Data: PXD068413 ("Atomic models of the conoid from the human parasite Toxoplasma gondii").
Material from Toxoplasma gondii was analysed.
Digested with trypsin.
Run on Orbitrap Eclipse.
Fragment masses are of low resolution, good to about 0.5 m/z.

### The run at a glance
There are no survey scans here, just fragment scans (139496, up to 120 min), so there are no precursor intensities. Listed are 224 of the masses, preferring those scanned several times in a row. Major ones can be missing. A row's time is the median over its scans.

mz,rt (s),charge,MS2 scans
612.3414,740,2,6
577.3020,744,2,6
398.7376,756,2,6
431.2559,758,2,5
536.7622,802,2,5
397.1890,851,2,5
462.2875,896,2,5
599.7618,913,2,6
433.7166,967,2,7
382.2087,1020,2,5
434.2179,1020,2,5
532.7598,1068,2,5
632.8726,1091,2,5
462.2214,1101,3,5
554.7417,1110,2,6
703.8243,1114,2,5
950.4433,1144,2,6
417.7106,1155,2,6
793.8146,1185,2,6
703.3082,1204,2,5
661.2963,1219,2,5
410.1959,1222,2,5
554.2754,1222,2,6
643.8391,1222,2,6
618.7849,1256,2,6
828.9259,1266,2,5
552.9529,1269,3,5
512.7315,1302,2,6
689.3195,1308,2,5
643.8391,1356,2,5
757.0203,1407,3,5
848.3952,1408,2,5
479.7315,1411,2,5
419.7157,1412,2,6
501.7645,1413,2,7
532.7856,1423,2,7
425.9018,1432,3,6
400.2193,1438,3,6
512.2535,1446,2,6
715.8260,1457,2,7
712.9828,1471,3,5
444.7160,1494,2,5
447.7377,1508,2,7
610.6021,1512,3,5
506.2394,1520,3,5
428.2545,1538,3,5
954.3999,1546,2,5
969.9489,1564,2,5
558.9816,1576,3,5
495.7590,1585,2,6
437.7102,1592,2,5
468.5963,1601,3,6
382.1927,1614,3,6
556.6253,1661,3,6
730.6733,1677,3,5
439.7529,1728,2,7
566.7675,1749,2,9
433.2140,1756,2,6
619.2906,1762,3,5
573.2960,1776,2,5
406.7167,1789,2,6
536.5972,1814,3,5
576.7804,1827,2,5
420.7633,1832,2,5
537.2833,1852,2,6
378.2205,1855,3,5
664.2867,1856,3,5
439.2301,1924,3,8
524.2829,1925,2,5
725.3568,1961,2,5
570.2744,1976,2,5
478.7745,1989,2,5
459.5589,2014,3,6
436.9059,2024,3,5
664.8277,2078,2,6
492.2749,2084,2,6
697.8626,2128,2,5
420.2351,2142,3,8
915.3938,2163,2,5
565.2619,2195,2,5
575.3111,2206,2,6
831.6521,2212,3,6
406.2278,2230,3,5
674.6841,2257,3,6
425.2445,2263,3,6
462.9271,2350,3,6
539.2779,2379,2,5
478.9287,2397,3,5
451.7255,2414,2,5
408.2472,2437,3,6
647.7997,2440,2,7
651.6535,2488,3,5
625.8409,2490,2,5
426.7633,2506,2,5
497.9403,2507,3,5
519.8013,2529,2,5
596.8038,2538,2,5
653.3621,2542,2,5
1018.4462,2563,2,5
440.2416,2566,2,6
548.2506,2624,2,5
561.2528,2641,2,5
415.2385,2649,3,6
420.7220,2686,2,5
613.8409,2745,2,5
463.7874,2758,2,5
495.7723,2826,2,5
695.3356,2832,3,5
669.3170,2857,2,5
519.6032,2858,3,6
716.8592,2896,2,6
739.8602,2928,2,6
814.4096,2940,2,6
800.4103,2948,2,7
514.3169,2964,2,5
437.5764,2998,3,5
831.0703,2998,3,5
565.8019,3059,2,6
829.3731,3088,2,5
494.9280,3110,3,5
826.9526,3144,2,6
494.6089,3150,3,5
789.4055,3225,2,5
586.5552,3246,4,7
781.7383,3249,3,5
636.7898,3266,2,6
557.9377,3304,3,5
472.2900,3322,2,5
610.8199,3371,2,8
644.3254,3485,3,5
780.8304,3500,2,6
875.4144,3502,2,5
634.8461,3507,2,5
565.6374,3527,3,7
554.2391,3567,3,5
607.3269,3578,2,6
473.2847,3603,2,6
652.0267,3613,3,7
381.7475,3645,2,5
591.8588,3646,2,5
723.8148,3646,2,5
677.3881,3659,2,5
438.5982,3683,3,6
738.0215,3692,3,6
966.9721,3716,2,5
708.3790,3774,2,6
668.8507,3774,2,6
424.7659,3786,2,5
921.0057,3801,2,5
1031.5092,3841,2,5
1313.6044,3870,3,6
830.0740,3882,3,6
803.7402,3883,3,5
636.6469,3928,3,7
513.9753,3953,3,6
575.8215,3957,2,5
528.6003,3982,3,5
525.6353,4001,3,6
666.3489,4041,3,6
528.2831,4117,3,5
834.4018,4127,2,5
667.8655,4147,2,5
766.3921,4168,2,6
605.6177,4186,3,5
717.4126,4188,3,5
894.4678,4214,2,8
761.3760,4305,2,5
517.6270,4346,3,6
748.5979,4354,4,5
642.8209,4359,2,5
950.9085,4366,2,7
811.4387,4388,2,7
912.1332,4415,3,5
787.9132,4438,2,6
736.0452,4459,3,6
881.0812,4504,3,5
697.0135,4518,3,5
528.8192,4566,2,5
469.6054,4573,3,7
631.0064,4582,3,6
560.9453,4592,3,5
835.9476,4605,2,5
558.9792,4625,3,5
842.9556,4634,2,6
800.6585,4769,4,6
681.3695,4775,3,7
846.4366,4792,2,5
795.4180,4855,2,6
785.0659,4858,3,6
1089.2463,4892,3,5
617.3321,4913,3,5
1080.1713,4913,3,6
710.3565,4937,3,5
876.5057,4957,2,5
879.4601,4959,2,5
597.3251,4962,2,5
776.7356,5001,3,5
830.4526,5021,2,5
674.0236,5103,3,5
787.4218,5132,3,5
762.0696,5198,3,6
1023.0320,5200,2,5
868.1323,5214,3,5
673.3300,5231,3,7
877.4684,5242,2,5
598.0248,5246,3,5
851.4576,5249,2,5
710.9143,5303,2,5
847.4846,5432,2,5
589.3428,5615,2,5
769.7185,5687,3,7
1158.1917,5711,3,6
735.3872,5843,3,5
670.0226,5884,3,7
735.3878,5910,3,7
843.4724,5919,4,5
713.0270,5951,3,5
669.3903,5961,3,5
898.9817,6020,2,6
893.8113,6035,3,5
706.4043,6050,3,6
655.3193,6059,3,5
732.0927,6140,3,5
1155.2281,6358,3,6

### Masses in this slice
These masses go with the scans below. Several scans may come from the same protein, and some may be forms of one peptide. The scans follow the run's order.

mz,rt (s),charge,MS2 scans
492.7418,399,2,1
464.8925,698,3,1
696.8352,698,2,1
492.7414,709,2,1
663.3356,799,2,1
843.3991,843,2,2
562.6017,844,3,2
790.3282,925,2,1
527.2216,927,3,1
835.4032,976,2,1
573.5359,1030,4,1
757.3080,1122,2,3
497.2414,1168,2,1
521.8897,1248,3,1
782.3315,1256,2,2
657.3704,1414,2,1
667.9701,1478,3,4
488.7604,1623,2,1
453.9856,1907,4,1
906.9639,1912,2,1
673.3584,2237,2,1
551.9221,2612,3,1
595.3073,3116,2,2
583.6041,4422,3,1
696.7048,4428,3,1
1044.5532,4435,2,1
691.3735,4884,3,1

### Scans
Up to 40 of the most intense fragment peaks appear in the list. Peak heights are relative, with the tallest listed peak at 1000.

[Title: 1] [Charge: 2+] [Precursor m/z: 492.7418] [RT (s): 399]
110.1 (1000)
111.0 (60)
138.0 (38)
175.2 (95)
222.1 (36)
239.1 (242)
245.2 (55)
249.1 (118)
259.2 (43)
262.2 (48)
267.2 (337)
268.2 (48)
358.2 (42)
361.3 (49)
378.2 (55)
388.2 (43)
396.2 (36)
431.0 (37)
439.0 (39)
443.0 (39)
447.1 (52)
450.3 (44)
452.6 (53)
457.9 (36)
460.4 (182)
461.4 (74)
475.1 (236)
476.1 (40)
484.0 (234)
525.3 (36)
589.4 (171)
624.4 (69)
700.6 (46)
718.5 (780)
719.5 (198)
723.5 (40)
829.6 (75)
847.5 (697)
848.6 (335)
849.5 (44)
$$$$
Shortlist:
1. HEEEVVSR 99%
Peak identities: 175.2 -> y1; 239.1 -> a2; 245.2 -> y2-NH3; 249.1 -> b2-H2O; 262.2 -> y2; 267.2 -> b2; 361.3 -> y3; 378.2 -> b3-H2O; 396.2 -> b3; 460.4 -> y4; 461.4 -> y4 iso1; 484.0 -> precursor-H2O++; 525.3 -> b4; 589.4 -> y5; 624.4 -> b5; 700.6 -> y6-H2O; 718.5 -> y6; 719.5 -> y6 iso1; 723.5 -> b6; 829.6 -> y7-H2O; 847.5 -> y7; 848.6 -> y7 iso1

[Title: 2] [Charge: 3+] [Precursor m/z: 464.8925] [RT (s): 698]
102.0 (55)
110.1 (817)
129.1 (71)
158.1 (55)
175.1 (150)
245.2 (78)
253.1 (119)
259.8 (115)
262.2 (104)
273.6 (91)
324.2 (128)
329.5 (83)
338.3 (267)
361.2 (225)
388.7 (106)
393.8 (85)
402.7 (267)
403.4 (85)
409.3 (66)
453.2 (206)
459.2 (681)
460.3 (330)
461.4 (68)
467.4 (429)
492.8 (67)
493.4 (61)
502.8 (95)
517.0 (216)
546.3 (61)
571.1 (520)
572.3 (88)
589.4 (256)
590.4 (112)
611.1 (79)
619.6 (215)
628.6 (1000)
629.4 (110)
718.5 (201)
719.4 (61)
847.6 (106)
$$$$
Compared with scan 1, this peptide measures about 408.19 Da heavier. Shared peaks include scan 1's y1, y2, y3, y5, y6 and y7.
Shortlist:
1. HDRHEEEVVSR 99%
Peak identities: 110.1 -> H immonium; 158.1 -> y1-NH3; 175.1 -> y1; 245.2 -> y2-NH3; 253.1 -> b2; 262.2 -> y2; 273.6 -> b4++; 338.3 -> b5++; 361.2 -> y3; 393.8 -> b6-H2O++; 402.7 -> b6++; 409.3 -> b3; 459.2 -> precursor-H2O+++; 467.4 -> b7++; 492.8 -> y8++; 517.0 -> b8++; 546.3 -> b4; 571.1 -> y9++; 589.4 -> y5; 590.4 -> y5 iso1; 619.6 -> y10-H2O++; 628.6 -> y10++; 718.5 -> y6; 719.4 -> y6 iso1; 847.6 -> y7

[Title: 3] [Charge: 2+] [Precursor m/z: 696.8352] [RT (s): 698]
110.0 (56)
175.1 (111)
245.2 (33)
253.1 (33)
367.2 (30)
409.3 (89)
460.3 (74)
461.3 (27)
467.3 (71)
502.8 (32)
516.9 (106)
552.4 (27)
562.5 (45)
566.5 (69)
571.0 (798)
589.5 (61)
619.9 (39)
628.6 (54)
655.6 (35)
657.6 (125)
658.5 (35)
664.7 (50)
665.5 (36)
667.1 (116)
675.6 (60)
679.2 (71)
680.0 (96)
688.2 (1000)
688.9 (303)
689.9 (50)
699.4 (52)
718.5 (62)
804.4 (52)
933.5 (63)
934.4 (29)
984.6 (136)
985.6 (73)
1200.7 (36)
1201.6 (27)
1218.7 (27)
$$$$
The same neutral mass as scan 2, in a different charge state and at about the same time. Recurring here: scan 2's b3, b7++, b8++, y1, y5, y6, y9++ and y10++.
Shortlist:
1. HDRHEEEVVSR 99%
Peak identities: 175.1 -> y1; 245.2 -> y2-NH3; 253.1 -> b2; 409.3 -> b3; 460.3 -> y4; 461.3 -> y4 iso1; 467.3 -> b7++; 516.9 -> b8++; 571.0 -> y9++; 589.5 -> y5; 628.6 -> y10++; 657.6 -> b5-H2O; 688.2 -> precursor-H2O++; 718.5 -> y6; 804.4 -> b6; 933.5 -> b7; 934.4 -> b7 iso1; 984.6 -> y8; 985.6 -> y8 iso1; 1200.7 -> b10-H2O; 1218.7 -> b10

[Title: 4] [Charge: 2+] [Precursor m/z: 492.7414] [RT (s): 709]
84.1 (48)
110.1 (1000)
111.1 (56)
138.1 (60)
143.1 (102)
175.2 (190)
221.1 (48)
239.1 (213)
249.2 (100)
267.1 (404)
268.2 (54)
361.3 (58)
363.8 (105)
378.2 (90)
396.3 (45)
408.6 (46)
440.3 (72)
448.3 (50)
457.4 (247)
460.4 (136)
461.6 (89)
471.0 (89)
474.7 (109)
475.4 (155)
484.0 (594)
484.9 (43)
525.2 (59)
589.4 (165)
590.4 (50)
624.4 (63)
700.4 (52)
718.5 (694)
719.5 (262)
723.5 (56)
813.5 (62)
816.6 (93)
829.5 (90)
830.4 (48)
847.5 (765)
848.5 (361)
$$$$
The same precursor as scan 1, but 5 min later. Recurring here: that scan's b5, b6, y1, y3, y4, y5, y6 and y7.
Shortlist:
1. HEEEVVSR 99%
Peak identities: 175.2 -> y1; 239.1 -> a2; 249.2 -> b2-H2O; 267.1 -> b2; 361.3 -> y3; 378.2 -> b3-H2O; 396.3 -> b3; 460.4 -> y4; 484.0 -> precursor-H2O++; 525.2 -> b4; 589.4 -> y5; 590.4 -> y5 iso1; 624.4 -> b5; 700.4 -> y6-H2O; 718.5 -> y6; 719.5 -> y6 iso1; 723.5 -> b6; 829.5 -> y7-H2O; 847.5 -> y7; 848.5 -> y7 iso1

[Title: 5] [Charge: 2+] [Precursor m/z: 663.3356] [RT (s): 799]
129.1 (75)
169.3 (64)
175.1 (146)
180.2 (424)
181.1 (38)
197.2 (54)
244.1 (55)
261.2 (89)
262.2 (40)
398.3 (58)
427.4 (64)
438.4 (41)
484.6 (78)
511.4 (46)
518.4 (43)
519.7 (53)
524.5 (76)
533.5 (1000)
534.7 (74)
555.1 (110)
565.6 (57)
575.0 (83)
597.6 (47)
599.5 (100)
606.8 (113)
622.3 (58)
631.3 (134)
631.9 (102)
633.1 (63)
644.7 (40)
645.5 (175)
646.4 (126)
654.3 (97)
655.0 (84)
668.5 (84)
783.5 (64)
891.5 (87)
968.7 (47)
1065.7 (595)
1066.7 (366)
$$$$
Shortlist:
1. LM(ox)PGQDIKHDR 99%
Peak identities: 175.1 -> y1; 261.2 -> b2; 398.3 -> b4-NH3; 427.4 -> y3; 524.5 -> y9-H2O++; 533.5 -> y9++; 606.8 -> y10++; 654.3 -> precursor-H2O++; 668.5 -> y5; 783.5 -> y6; 968.7 -> y8; 1065.7 -> y9; 1066.7 -> y9 iso1

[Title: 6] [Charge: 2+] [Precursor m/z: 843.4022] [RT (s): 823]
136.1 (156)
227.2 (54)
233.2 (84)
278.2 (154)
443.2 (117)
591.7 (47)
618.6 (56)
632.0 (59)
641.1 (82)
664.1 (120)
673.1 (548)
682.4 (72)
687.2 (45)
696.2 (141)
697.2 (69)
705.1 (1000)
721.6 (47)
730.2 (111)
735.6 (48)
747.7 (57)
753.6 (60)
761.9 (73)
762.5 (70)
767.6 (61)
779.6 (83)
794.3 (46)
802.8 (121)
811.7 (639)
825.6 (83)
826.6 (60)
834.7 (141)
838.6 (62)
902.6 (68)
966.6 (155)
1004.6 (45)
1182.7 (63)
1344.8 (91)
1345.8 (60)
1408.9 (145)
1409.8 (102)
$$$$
Shortlist:
1. YNPETDKRPYM(ox)QK 99%
Peak identities: 278.2 -> b2; 591.7 -> y9++; 682.4 -> y5; 696.2 -> y11-H2O++; 705.1 -> y11++; 834.7 -> precursor-H2O++; 838.6 -> y6; 966.6 -> y7; 1004.6 -> b8; 1182.7 -> y9; 1408.9 -> y11; 1409.8 -> y11 iso1

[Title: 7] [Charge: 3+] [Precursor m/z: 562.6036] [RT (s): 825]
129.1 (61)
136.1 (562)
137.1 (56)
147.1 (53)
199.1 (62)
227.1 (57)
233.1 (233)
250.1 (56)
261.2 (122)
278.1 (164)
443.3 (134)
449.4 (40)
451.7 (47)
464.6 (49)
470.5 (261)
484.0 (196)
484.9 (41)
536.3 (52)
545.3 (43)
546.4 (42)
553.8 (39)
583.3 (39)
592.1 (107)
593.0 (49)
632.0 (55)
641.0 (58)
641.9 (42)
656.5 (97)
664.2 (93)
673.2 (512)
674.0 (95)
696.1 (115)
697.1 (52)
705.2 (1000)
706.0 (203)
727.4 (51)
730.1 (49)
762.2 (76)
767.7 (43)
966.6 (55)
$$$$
Same neutral mass as scan 6, in a different charge state and at about the same time. Recurring here: that scan's b2, y7, y9++ and y11++.
Shortlist:
1. YNPETDKRPYM(ox)QK 99%
Peak identities: 129.1 -> y1-H2O; 136.1 -> Y immonium; 147.1 -> y1; 250.1 -> a2; 261.2 -> b2-NH3; 278.1 -> b2; 470.5 -> y11+++; 484.0 -> y7++; 592.1 -> y9++; 656.5 -> y10++; 664.2 -> y5-H2O; 696.1 -> y11-H2O++; 705.2 -> y11++; 966.6 -> y7

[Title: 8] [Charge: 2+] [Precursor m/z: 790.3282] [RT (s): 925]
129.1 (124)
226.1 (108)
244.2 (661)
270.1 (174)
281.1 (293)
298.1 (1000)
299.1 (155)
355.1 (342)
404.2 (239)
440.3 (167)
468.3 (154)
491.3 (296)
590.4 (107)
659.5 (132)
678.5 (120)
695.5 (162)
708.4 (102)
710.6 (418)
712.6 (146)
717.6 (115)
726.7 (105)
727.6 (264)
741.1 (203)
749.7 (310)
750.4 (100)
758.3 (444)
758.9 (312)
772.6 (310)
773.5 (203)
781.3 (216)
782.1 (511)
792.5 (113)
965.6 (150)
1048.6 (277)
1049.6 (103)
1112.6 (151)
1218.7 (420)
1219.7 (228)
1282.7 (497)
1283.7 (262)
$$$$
Shortlist:
1. C(cam)HGIM(ox)NC(cam)TVSC(cam)PK 99%
Peak identities: 129.1 -> y1-H2O; 226.1 -> y2-H2O; 244.2 -> y2; 270.1 -> a2; 281.1 -> b2-NH3; 298.1 -> b2; 355.1 -> b3; 404.2 -> y3; 440.3 -> a4; 468.3 -> b4; 491.3 -> y4; 590.4 -> y5; 710.6 -> y12++; 781.3 -> precursor-H2O++; 965.6 -> y8; 1112.6 -> y9; 1282.7 -> y11; 1283.7 -> y11 iso1

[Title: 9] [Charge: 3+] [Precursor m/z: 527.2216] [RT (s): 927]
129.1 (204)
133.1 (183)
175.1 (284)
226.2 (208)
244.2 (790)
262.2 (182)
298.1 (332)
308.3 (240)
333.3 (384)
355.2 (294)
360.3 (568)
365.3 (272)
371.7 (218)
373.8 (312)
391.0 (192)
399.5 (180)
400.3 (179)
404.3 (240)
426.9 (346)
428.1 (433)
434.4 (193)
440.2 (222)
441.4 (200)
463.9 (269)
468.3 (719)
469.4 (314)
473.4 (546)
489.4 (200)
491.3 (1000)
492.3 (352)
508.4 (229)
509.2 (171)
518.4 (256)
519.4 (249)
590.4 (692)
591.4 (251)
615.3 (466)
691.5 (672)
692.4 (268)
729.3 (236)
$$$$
The same neutral mass as scan 8, at another charge and at about the same time. The peaks in common include that scan's b2, b3, b4, y2, y3, y4 and y5.
Shortlist:
1. C(cam)HGIM(ox)NC(cam)TVSC(cam)PK 99%
Peak identities: 133.1 -> a1; 226.2 -> y2-H2O; 244.2 -> y2; 298.1 -> b2; 308.3 -> b5++; 355.2 -> b3; 365.3 -> b6++; 404.3 -> y3; 440.2 -> a4; 468.3 -> b4; 491.3 -> y4; 492.3 -> y4 iso1; 590.4 -> y5; 591.4 -> y5 iso1; 615.3 -> b5; 691.5 -> y6; 692.4 -> y6 iso1; 729.3 -> b6

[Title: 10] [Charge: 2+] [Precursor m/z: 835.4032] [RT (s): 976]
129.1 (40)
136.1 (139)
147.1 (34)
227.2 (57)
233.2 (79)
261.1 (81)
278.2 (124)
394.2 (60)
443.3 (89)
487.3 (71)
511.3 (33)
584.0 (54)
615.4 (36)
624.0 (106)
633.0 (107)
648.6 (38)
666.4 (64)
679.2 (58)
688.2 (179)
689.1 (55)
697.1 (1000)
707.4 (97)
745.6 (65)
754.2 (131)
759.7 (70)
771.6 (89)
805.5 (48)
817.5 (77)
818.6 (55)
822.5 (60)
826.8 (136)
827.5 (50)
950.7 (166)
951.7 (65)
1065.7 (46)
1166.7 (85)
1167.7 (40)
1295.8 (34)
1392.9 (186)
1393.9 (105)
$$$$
Compared with scan 7, the neutral mass is about 16.00 Da lighter. The peaks in common include that scan's b2 and y1. Moved by the same mass, divided by the ion's charge: scan 7's y7 to 950.7, y9++ to 584.0, y11++ to 697.1.
Shortlist:
1. YNPETDKRPYMQK 99%
Peak identities: 129.1 -> y1-H2O; 147.1 -> y1; 261.1 -> b2-NH3; 278.2 -> b2; 487.3 -> b4-NH3; 584.0 -> y9++; 624.0 -> b10-H2O++; 633.0 -> b10++; 666.4 -> y5; 688.2 -> y11-H2O++; 697.1 -> y11++; 754.2 -> y12++; 805.5 -> y6-NH3; 822.5 -> y6; 826.8 -> precursor-H2O++; 950.7 -> y7; 951.7 -> y7 iso1; 1065.7 -> y8; 1166.7 -> y9; 1167.7 -> y9 iso1; 1295.8 -> y10; 1392.9 -> y11; 1393.9 -> y11 iso1

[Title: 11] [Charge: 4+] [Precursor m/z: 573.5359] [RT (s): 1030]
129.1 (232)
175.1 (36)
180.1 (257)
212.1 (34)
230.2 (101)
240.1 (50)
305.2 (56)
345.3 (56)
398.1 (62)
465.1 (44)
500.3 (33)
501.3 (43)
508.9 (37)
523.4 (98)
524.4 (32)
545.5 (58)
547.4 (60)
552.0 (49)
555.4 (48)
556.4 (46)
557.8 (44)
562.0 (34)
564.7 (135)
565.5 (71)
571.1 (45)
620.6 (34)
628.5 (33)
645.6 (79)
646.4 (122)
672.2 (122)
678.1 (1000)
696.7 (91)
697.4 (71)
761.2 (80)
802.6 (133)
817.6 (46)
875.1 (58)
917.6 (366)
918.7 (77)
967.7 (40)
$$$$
Relative to scan 3, the neutral mass is about 898.46 Da heavier. Recurring here: that scan's y1, y9++ and y10++.
Shortlist:
1. LM(ox)PGQDIKHDRHEEEVVSR 99%
Peak identities: 175.1 -> y1; 571.1 -> y9++; 628.5 -> y10++; 678.1 -> y17+++; 696.7 -> y11++; 761.2 -> y12++; 817.6 -> y13++; 875.1 -> y14++; 967.7 -> y16++

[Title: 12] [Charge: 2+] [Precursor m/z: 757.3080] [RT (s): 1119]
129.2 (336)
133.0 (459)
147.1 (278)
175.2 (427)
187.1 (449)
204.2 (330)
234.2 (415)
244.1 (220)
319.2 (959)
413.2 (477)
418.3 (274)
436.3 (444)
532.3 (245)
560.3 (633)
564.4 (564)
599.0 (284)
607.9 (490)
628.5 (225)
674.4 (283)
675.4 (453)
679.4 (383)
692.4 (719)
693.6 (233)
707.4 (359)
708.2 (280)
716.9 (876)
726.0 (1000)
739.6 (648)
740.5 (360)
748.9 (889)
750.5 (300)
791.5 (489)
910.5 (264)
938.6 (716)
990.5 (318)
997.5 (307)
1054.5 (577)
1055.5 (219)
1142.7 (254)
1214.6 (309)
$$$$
Shortlist:
1. EGIC(cam)GSC(cam)AM(ox)NVDGK 99%
Peak identities: 129.2 -> y1-H2O; 147.1 -> y1; 187.1 -> b2; 204.2 -> y2; 319.2 -> y3; 418.3 -> y4; 532.3 -> y5; 599.0 -> y11-H2O++; 607.9 -> y11++; 679.4 -> y6; 750.5 -> y7; 910.5 -> y8; 997.5 -> y9; 1054.5 -> y10; 1055.5 -> y10 iso1; 1214.6 -> y11

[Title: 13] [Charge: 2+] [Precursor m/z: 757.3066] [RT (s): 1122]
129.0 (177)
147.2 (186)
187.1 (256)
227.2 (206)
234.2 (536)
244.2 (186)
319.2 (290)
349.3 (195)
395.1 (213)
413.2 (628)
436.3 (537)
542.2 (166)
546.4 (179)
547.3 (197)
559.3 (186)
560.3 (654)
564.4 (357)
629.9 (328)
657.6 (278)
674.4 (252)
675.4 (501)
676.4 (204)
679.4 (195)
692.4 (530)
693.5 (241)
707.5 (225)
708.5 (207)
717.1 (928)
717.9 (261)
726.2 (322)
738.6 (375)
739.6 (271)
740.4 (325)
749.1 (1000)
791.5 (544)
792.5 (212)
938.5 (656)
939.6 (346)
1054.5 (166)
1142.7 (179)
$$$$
Same precursor as scan 12 and at about the same time. The peaks in common include scan 12's b2, y1, y3, y6 and y10.
Shortlist:
1. EGIC(cam)GSC(cam)AM(ox)NVDGK 90%
Peak identities: 129.0 -> y1-H2O; 147.2 -> y1; 187.1 -> b2; 319.2 -> y3; 679.4 -> y6; 1054.5 -> y10

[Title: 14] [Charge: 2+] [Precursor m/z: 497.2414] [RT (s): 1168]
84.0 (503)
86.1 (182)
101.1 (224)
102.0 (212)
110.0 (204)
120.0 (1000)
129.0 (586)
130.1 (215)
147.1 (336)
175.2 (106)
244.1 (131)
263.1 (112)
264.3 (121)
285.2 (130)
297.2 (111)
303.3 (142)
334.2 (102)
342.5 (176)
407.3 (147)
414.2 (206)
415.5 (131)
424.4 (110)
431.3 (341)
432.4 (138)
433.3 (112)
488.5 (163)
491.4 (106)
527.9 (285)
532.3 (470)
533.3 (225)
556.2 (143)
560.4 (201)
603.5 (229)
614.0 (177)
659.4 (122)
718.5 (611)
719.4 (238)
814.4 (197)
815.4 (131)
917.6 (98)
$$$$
Shortlist: none found

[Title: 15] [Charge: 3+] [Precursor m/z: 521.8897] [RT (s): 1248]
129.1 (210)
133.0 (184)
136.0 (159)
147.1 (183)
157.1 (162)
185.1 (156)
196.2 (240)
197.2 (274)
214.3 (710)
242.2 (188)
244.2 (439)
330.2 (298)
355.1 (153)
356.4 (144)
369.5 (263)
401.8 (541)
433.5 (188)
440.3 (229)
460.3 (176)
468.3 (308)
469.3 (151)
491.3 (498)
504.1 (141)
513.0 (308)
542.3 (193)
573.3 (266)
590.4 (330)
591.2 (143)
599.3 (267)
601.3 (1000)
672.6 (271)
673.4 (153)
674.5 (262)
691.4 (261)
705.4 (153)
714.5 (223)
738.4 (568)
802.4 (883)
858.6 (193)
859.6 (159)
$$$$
Compared with scan 8, this peptide measures about 15.99 Da lighter. Shared peaks include that scan's b3, b4, y2, y4 and y5.
Shortlist:
1. C(cam)HGIMNC(cam)TVSC(cam)PK 99%
Peak identities: 133.0 -> a1; 147.1 -> y1; 244.2 -> y2; 355.1 -> b3; 468.3 -> b4; 491.3 -> y4; 573.3 -> y5-NH3; 590.4 -> y5; 591.2 -> y5 iso1; 599.3 -> b5; 691.4 -> y6

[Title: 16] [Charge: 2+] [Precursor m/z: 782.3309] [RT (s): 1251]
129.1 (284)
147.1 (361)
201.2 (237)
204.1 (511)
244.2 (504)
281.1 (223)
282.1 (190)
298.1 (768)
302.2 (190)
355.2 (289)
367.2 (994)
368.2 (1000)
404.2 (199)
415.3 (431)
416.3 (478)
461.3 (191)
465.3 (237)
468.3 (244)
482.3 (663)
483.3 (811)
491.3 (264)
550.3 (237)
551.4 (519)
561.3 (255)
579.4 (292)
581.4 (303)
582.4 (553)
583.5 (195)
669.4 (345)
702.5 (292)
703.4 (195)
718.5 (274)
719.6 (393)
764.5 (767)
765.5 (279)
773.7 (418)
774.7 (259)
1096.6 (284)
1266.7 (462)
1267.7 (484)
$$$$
The same neutral mass as scan 15, in a different charge state and at about the same time. Shared peaks include that scan's b3, b4, y1, y2 and y4.
Shortlist:
1. C(cam)HGIMNC(cam)TVSC(cam)PK 99%
Peak identities: 129.1 -> y1-H2O; 147.1 -> y1; 244.2 -> y2; 281.1 -> b2-NH3; 298.1 -> b2; 355.2 -> b3; 404.2 -> y3; 468.3 -> b4; 483.3 -> y8++; 491.3 -> y4; 702.5 -> y12++; 773.7 -> precursor-H2O++; 1096.6 -> y9; 1266.7 -> y11

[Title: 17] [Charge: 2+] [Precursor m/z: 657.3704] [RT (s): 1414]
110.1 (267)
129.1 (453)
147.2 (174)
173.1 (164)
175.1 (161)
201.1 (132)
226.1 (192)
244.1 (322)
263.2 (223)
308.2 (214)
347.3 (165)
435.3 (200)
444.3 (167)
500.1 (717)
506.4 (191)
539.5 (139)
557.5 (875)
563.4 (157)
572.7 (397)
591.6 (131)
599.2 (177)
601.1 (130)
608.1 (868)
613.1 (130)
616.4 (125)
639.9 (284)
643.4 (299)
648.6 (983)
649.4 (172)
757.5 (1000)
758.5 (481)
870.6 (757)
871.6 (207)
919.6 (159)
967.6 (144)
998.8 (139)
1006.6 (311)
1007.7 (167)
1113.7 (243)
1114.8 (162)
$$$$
Shortlist:
1. VTDKINHALFR 99%
Peak identities: 110.1 -> H immonium; 173.1 -> a2; 175.1 -> y1; 201.1 -> b2; 435.3 -> y3; 444.3 -> b4; 500.1 -> y8++; 506.4 -> y4; 557.5 -> y9++ or b5; 608.1 -> y10++; 643.4 -> y5; 648.6 -> precursor-H2O++; 757.5 -> y6; 758.5 -> y6 iso1; 870.6 -> y7; 871.6 -> y7 iso1; 998.8 -> y8; 1113.7 -> y9; 1114.8 -> y9 iso1

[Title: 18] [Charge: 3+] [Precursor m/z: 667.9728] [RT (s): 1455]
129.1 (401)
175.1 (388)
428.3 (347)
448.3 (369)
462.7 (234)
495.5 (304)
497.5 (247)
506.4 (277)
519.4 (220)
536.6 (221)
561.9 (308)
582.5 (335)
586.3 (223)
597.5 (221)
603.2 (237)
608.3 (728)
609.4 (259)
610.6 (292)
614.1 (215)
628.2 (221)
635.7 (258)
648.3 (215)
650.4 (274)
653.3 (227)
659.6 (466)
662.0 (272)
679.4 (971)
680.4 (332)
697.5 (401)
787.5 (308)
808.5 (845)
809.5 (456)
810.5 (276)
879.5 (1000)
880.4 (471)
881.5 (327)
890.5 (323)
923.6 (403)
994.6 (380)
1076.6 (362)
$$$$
Shortlist: unassigned

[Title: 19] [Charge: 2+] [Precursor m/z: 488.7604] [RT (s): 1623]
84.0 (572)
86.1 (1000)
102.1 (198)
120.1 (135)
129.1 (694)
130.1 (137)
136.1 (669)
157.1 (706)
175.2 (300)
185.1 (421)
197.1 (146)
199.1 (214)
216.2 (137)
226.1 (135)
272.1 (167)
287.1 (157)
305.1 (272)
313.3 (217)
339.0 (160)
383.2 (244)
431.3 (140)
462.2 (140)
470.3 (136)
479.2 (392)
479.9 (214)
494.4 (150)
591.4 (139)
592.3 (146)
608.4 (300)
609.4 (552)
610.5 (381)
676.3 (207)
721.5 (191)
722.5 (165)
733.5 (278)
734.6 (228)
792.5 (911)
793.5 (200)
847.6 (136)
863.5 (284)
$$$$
Shortlist:
1. LAAINDTMK 99%
Peak identities: 129.1 -> y1-H2O; 157.1 -> a2; 185.1 -> b2; 479.9 -> precursor-H2O++; 494.4 -> y4; 591.4 -> y5-NH3; 608.4 -> y5; 721.5 -> y6; 792.5 -> y7; 793.5 -> y7 iso1; 863.5 -> y8

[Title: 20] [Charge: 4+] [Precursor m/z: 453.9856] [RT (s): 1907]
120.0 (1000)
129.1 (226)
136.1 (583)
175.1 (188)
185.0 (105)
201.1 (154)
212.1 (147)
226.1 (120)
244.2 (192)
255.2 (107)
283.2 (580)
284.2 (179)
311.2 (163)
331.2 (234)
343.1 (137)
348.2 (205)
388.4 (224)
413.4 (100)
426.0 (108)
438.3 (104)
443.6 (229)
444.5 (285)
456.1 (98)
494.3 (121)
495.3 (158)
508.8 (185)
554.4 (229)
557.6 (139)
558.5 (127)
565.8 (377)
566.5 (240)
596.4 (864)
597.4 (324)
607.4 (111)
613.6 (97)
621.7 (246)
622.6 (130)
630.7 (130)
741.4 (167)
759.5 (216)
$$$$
Shortlist:
1. KDPNVENLQSIEDRR 99%
Peak identities: 175.1 -> y1; 226.1 -> b2-H2O; 244.2 -> b2; 331.2 -> y2; 388.4 -> y6++; 438.3 -> b4-NH3; 456.1 -> b8++; 508.8 -> y8++; 554.4 -> b5; 565.8 -> y9++; 630.7 -> y10++

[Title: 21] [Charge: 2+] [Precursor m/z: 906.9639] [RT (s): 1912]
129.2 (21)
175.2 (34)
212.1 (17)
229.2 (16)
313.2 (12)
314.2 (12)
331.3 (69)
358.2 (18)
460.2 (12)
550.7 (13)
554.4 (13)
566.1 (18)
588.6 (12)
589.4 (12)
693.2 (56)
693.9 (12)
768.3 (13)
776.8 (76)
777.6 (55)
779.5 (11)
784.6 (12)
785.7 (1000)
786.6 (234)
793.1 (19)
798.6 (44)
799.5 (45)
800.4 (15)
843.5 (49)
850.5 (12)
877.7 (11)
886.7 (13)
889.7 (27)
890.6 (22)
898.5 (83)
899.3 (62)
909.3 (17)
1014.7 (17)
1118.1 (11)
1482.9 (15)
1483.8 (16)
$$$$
Shortlist:
1. KDPNVENLQSIEDRR 90%
Peak identities: 175.2 -> y1; 331.3 -> y2; 785.7 -> y13++

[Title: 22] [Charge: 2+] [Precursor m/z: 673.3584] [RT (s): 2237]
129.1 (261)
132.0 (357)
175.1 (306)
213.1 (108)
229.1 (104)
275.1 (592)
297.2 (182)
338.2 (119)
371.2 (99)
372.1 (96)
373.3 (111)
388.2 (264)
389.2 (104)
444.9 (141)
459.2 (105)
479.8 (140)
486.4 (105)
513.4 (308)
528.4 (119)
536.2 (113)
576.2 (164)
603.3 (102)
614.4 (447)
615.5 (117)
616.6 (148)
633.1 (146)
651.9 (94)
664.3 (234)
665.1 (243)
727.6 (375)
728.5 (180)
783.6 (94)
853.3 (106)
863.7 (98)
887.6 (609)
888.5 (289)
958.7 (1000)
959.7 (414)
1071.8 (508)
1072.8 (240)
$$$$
Shortlist:
1. NC(cam)LAC(cam)LTPIKR 99%
Peak identities: 175.1 -> y1; 275.1 -> b2; 371.2 -> b3-NH3; 388.2 -> b3; 459.2 -> b4; 479.8 -> y8++; 513.4 -> y4; 614.4 -> y5; 615.5 -> y5 iso1; 616.6 -> y10++; 664.3 -> precursor-H2O++; 727.6 -> y6; 728.5 -> y6 iso1; 887.6 -> y7; 888.5 -> y7 iso1; 958.7 -> y8; 959.7 -> y8 iso1; 1071.8 -> y9; 1072.8 -> y9 iso1

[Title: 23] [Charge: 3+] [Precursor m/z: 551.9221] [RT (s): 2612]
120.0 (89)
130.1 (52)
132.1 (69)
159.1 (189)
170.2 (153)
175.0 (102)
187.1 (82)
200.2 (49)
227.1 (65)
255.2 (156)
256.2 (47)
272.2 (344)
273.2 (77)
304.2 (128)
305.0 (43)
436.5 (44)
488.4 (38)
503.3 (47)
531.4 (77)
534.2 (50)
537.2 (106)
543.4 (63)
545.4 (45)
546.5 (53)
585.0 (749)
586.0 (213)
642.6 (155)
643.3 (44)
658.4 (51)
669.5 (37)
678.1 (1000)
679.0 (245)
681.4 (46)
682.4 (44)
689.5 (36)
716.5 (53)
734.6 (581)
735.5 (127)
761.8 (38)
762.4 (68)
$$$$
Shortlist:
1. WIADSRDEFTEER 99%
Peak identities: 120.0 -> F immonium; 159.1 -> W immonium; 175.0 -> y1; 272.2 -> a2; 304.2 -> y2; 534.2 -> y4; 585.0 -> y9++; 642.6 -> y10++; 678.1 -> y11++; 681.4 -> y5; 734.6 -> y12++

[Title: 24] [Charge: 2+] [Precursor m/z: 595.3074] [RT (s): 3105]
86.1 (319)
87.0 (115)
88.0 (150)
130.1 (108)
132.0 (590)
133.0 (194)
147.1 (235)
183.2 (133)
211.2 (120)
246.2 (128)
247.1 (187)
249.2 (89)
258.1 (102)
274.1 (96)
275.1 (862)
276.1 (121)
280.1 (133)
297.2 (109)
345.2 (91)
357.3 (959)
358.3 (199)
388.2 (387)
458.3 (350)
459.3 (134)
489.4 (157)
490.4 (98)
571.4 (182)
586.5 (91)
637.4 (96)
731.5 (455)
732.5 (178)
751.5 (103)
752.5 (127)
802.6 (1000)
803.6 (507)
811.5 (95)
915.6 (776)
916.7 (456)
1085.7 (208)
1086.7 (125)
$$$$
Compared with scan 22, this peptide measures about 156.10 Da lighter. The peaks in common include that scan's b2, b3 and b4. Shifted by that mass: that scan's y4 to 357.3 (y3 here), y5 to 458.3 (y4 here), y6 to 571.4 (y5 here), y7 to 731.5 (y6 here), y8 to 802.6 (y7 here).
Shortlist:
1. NC(cam)LAC(cam)LTPIK 99%
Peak identities: 86.1 -> L/I immonium; 130.1 -> y1-NH3; 147.1 -> y1; 247.1 -> a2; 258.1 -> b2-NH3; 275.1 -> b2; 357.3 -> y3; 358.3 -> y3 iso1; 388.2 -> b3; 458.3 -> y4; 459.3 -> b4; 571.4 -> y5; 586.5 -> precursor-H2O++; 731.5 -> y6; 732.5 -> y6 iso1; 802.6 -> y7; 803.6 -> y7 iso1; 915.6 -> y8; 916.7 -> y8 iso1

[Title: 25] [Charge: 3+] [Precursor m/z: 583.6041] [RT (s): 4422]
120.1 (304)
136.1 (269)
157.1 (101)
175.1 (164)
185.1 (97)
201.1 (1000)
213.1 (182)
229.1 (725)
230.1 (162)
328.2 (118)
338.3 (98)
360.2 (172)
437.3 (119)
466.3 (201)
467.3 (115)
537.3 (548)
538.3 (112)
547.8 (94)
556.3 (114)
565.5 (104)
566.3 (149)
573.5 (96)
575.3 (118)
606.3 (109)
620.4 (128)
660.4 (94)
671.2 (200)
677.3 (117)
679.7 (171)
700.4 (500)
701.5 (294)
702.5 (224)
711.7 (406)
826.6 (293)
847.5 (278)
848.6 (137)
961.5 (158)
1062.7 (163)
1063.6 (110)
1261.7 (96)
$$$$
Shortlist:
1. DLVPDM(ox)TNFYAQYR 99%
Peak identities: 120.1 -> F immonium; 136.1 -> Y immonium; 157.1 -> y1-H2O; 175.1 -> y1; 201.1 -> a2; 229.1 -> b2; 328.2 -> b3; 338.3 -> y2; 466.3 -> y3; 537.3 -> y4; 538.3 -> y4 iso1; 700.4 -> y5; 701.5 -> y5 iso1; 711.7 -> y11++; 847.5 -> y6; 848.6 -> y6 iso1; 961.5 -> y7; 1062.7 -> y8; 1063.6 -> y8 iso1

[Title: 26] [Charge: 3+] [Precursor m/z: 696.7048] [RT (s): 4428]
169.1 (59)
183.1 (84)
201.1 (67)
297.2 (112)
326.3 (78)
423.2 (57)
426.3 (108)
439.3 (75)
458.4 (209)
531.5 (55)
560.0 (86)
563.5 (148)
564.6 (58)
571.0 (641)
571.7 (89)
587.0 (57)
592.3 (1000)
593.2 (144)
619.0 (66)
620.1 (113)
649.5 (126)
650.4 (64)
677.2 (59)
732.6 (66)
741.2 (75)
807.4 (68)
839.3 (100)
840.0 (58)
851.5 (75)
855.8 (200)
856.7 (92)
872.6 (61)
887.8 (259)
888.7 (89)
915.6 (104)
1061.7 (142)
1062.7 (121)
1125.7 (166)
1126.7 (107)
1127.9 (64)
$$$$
Shortlist:
1. EANPPVEILPLPHM(ox)M(ox)VLR 90%
Peak identities: 183.1 -> b2-H2O; 201.1 -> b2; 297.2 -> b3-H2O; 458.4 -> y7++; 560.0 -> y14+++; 563.5 -> y9++; 592.3 -> y15+++; 620.1 -> y10++; 741.2 -> y12++; 839.3 -> y14++; 851.5 -> b15++; 887.8 -> y15++; 915.6 -> y7; 1125.7 -> y9; 1126.7 -> y9 iso1

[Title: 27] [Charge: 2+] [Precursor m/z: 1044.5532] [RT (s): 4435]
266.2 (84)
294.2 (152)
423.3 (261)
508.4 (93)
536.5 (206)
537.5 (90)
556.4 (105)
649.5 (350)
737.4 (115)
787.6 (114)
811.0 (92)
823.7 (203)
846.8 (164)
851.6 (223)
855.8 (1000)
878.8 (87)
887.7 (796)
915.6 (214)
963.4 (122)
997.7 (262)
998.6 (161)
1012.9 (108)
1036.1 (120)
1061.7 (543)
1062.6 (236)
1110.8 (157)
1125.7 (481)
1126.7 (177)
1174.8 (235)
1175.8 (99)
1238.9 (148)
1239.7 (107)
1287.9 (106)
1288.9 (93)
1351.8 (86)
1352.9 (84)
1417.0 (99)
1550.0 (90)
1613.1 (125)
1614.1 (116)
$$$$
Same neutral mass as scan 26, in a different charge state and at about the same time. Recurring here: scan 26's b15++, y7, y9 and y15++.
Shortlist:
1. EANPPVEILPLPHM(ox)M(ox)VLR 90%
Peak identities: 737.4 -> b7; 851.6 -> b15++; 887.7 -> y15++; 915.6 -> y7; 963.4 -> b9; 1125.7 -> y9; 1126.7 -> y9 iso1; 1238.9 -> y10; 1239.7 -> y10 iso1; 1351.8 -> y11; 1352.9 -> y11 iso1

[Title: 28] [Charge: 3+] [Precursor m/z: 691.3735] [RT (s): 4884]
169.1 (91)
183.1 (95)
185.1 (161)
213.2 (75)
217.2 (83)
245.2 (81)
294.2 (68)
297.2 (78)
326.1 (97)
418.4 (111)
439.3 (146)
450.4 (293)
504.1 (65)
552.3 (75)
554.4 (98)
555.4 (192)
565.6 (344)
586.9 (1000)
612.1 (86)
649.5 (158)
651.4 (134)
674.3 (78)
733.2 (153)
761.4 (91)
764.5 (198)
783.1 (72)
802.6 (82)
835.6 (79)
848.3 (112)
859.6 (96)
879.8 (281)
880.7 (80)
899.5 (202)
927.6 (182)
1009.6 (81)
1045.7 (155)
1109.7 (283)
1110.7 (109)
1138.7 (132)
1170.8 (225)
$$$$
Against scan 27, the neutral mass is about 15.99 Da lighter. Moved by the same mass, divided by the ion's charge: that scan's y7 to 899.5, y9 to 1109.7, y15++ to 879.8.
Shortlist:
1. EANPPVEILPLPHMM(ox)VLR 50%
2. EANPPVEILPLPHM(ox)MVLR 35%
Localization is not certain.
Peak identities for the leading candidate: 183.1 -> b2-H2O; 297.2 -> b3-H2O; 450.4 -> y7++; 554.4 -> y14+++; 555.4 -> y9++; 586.9 -> y15+++; 612.1 -> y10++; 733.2 -> y12++; 802.6 -> y6; 879.8 -> y15++; 899.5 -> y7; 927.6 -> y16-H2O++; 1109.7 -> y9; 1110.7 -> y9 iso1

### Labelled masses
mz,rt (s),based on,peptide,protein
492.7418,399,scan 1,HEEEVVSR,"Succinate dehydrogenase [ubiquinone] iron-sulfur subunit, mitochondrial (A0A125YH79)"
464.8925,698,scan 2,HDRHEEEVVSR,"Succinate dehydrogenase [ubiquinone] iron-sulfur subunit, mitochondrial (A0A125YH79)"
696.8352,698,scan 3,HDRHEEEVVSR,"Succinate dehydrogenase [ubiquinone] iron-sulfur subunit, mitochondrial (A0A125YH79)"
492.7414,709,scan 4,HEEEVVSR,"Succinate dehydrogenase [ubiquinone] iron-sulfur subunit, mitochondrial (A0A125YH79)"
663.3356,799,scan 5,LM(ox)PGQDIKHDR,"Succinate dehydrogenase [ubiquinone] iron-sulfur subunit, mitochondrial (A0A125YH79)"
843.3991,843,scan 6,YNPETDKRPYM(ox)QK,"Succinate dehydrogenase [ubiquinone] iron-sulfur subunit, mitochondrial (A0A125YH79)"
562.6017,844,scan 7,YNPETDKRPYM(ox)QK,"Succinate dehydrogenase [ubiquinone] iron-sulfur subunit, mitochondrial (A0A125YH79)"
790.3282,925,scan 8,C(cam)HGIM(ox)NC(cam)TVSC(cam)PK,"Succinate dehydrogenase [ubiquinone] iron-sulfur subunit, mitochondrial (A0A125YH79)"
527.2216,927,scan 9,C(cam)HGIM(ox)NC(cam)TVSC(cam)PK,"Succinate dehydrogenase [ubiquinone] iron-sulfur subunit, mitochondrial (A0A125YH79)"
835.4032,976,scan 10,YNPETDKRPYMQK,"Succinate dehydrogenase [ubiquinone] iron-sulfur subunit, mitochondrial (A0A125YH79)"
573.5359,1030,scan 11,LM(ox)PGQDIKHDRHEEEVVSR,"Succinate dehydrogenase [ubiquinone] iron-sulfur subunit, mitochondrial (A0A125YH79)"
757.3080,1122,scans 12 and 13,EGIC(cam)GSC(cam)AM(ox)NVDGK,"Succinate dehydrogenase [ubiquinone] iron-sulfur subunit, mitochondrial (A0A125YH79)"
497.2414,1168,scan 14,unassigned,-
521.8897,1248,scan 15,C(cam)HGIMNC(cam)TVSC(cam)PK,"Succinate dehydrogenase [ubiquinone] iron-sulfur subunit, mitochondrial (A0A125YH79)"
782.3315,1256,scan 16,C(cam)HGIMNC(cam)TVSC(cam)PK,"Succinate dehydrogenase [ubiquinone] iron-sulfur subunit, mitochondrial (A0A125YH79)"
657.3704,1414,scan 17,VTDKINHALFR,"Succinate dehydrogenase [ubiquinone] iron-sulfur subunit, mitochondrial (A0A125YH79)"
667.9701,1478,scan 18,unassigned,-
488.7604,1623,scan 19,LAAINDTMK,"Succinate dehydrogenase [ubiquinone] iron-sulfur subunit, mitochondrial (A0A125YH79)"
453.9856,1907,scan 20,KDPNVENLQSIEDRR,"Succinate dehydrogenase [ubiquinone] iron-sulfur subunit, mitochondrial (A0A125YH79)"
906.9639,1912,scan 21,KDPNVENLQSIEDRR,"Succinate dehydrogenase [ubiquinone] iron-sulfur subunit, mitochondrial (A0A125YH79)"
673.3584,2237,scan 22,NC(cam)LAC(cam)LTPIKR,"Succinate dehydrogenase [ubiquinone] iron-sulfur subunit, mitochondrial (A0A125YH79)"
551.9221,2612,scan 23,WIADSRDEFTEER,"Succinate dehydrogenase [ubiquinone] iron-sulfur subunit, mitochondrial (A0A125YH79)"
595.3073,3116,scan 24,NC(cam)LAC(cam)LTPIK,"Succinate dehydrogenase [ubiquinone] iron-sulfur subunit, mitochondrial (A0A125YH79)"
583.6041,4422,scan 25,DLVPDM(ox)TNFYAQYR,"Succinate dehydrogenase [ubiquinone] iron-sulfur subunit, mitochondrial (A0A125YH79)"
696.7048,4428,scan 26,EANPPVEILPLPHM(ox)M(ox)VLR,"Succinate dehydrogenase [ubiquinone] iron-sulfur subunit, mitochondrial (A0A125YH79)"
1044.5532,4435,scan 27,EANPPVEILPLPHM(ox)M(ox)VLR,"Succinate dehydrogenase [ubiquinone] iron-sulfur subunit, mitochondrial (A0A125YH79)"
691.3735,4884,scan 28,EANPPVEILPLPHMM(ox)VLR (site uncertain),"Succinate dehydrogenase [ubiquinone] iron-sulfur subunit, mitochondrial (A0A125YH79)"

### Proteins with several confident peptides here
- Scans 1, 2, 3, 4, 5, 6, 7, 8, 9, 10, 11, 12, 13, 15, 16, 17, 19, 20, 21, 22, 23, 24, 25, 26, 27 and 28: 15 peptides of Succinate dehydrogenase [ubiquinone] iron-sulfur subunit, mitochondrial (TGME49_215280, A0A125YH79). These scans cover residues 50-62, 97-121, 131-192, 205-219, 259-280 and 284-296 of its 342 residues.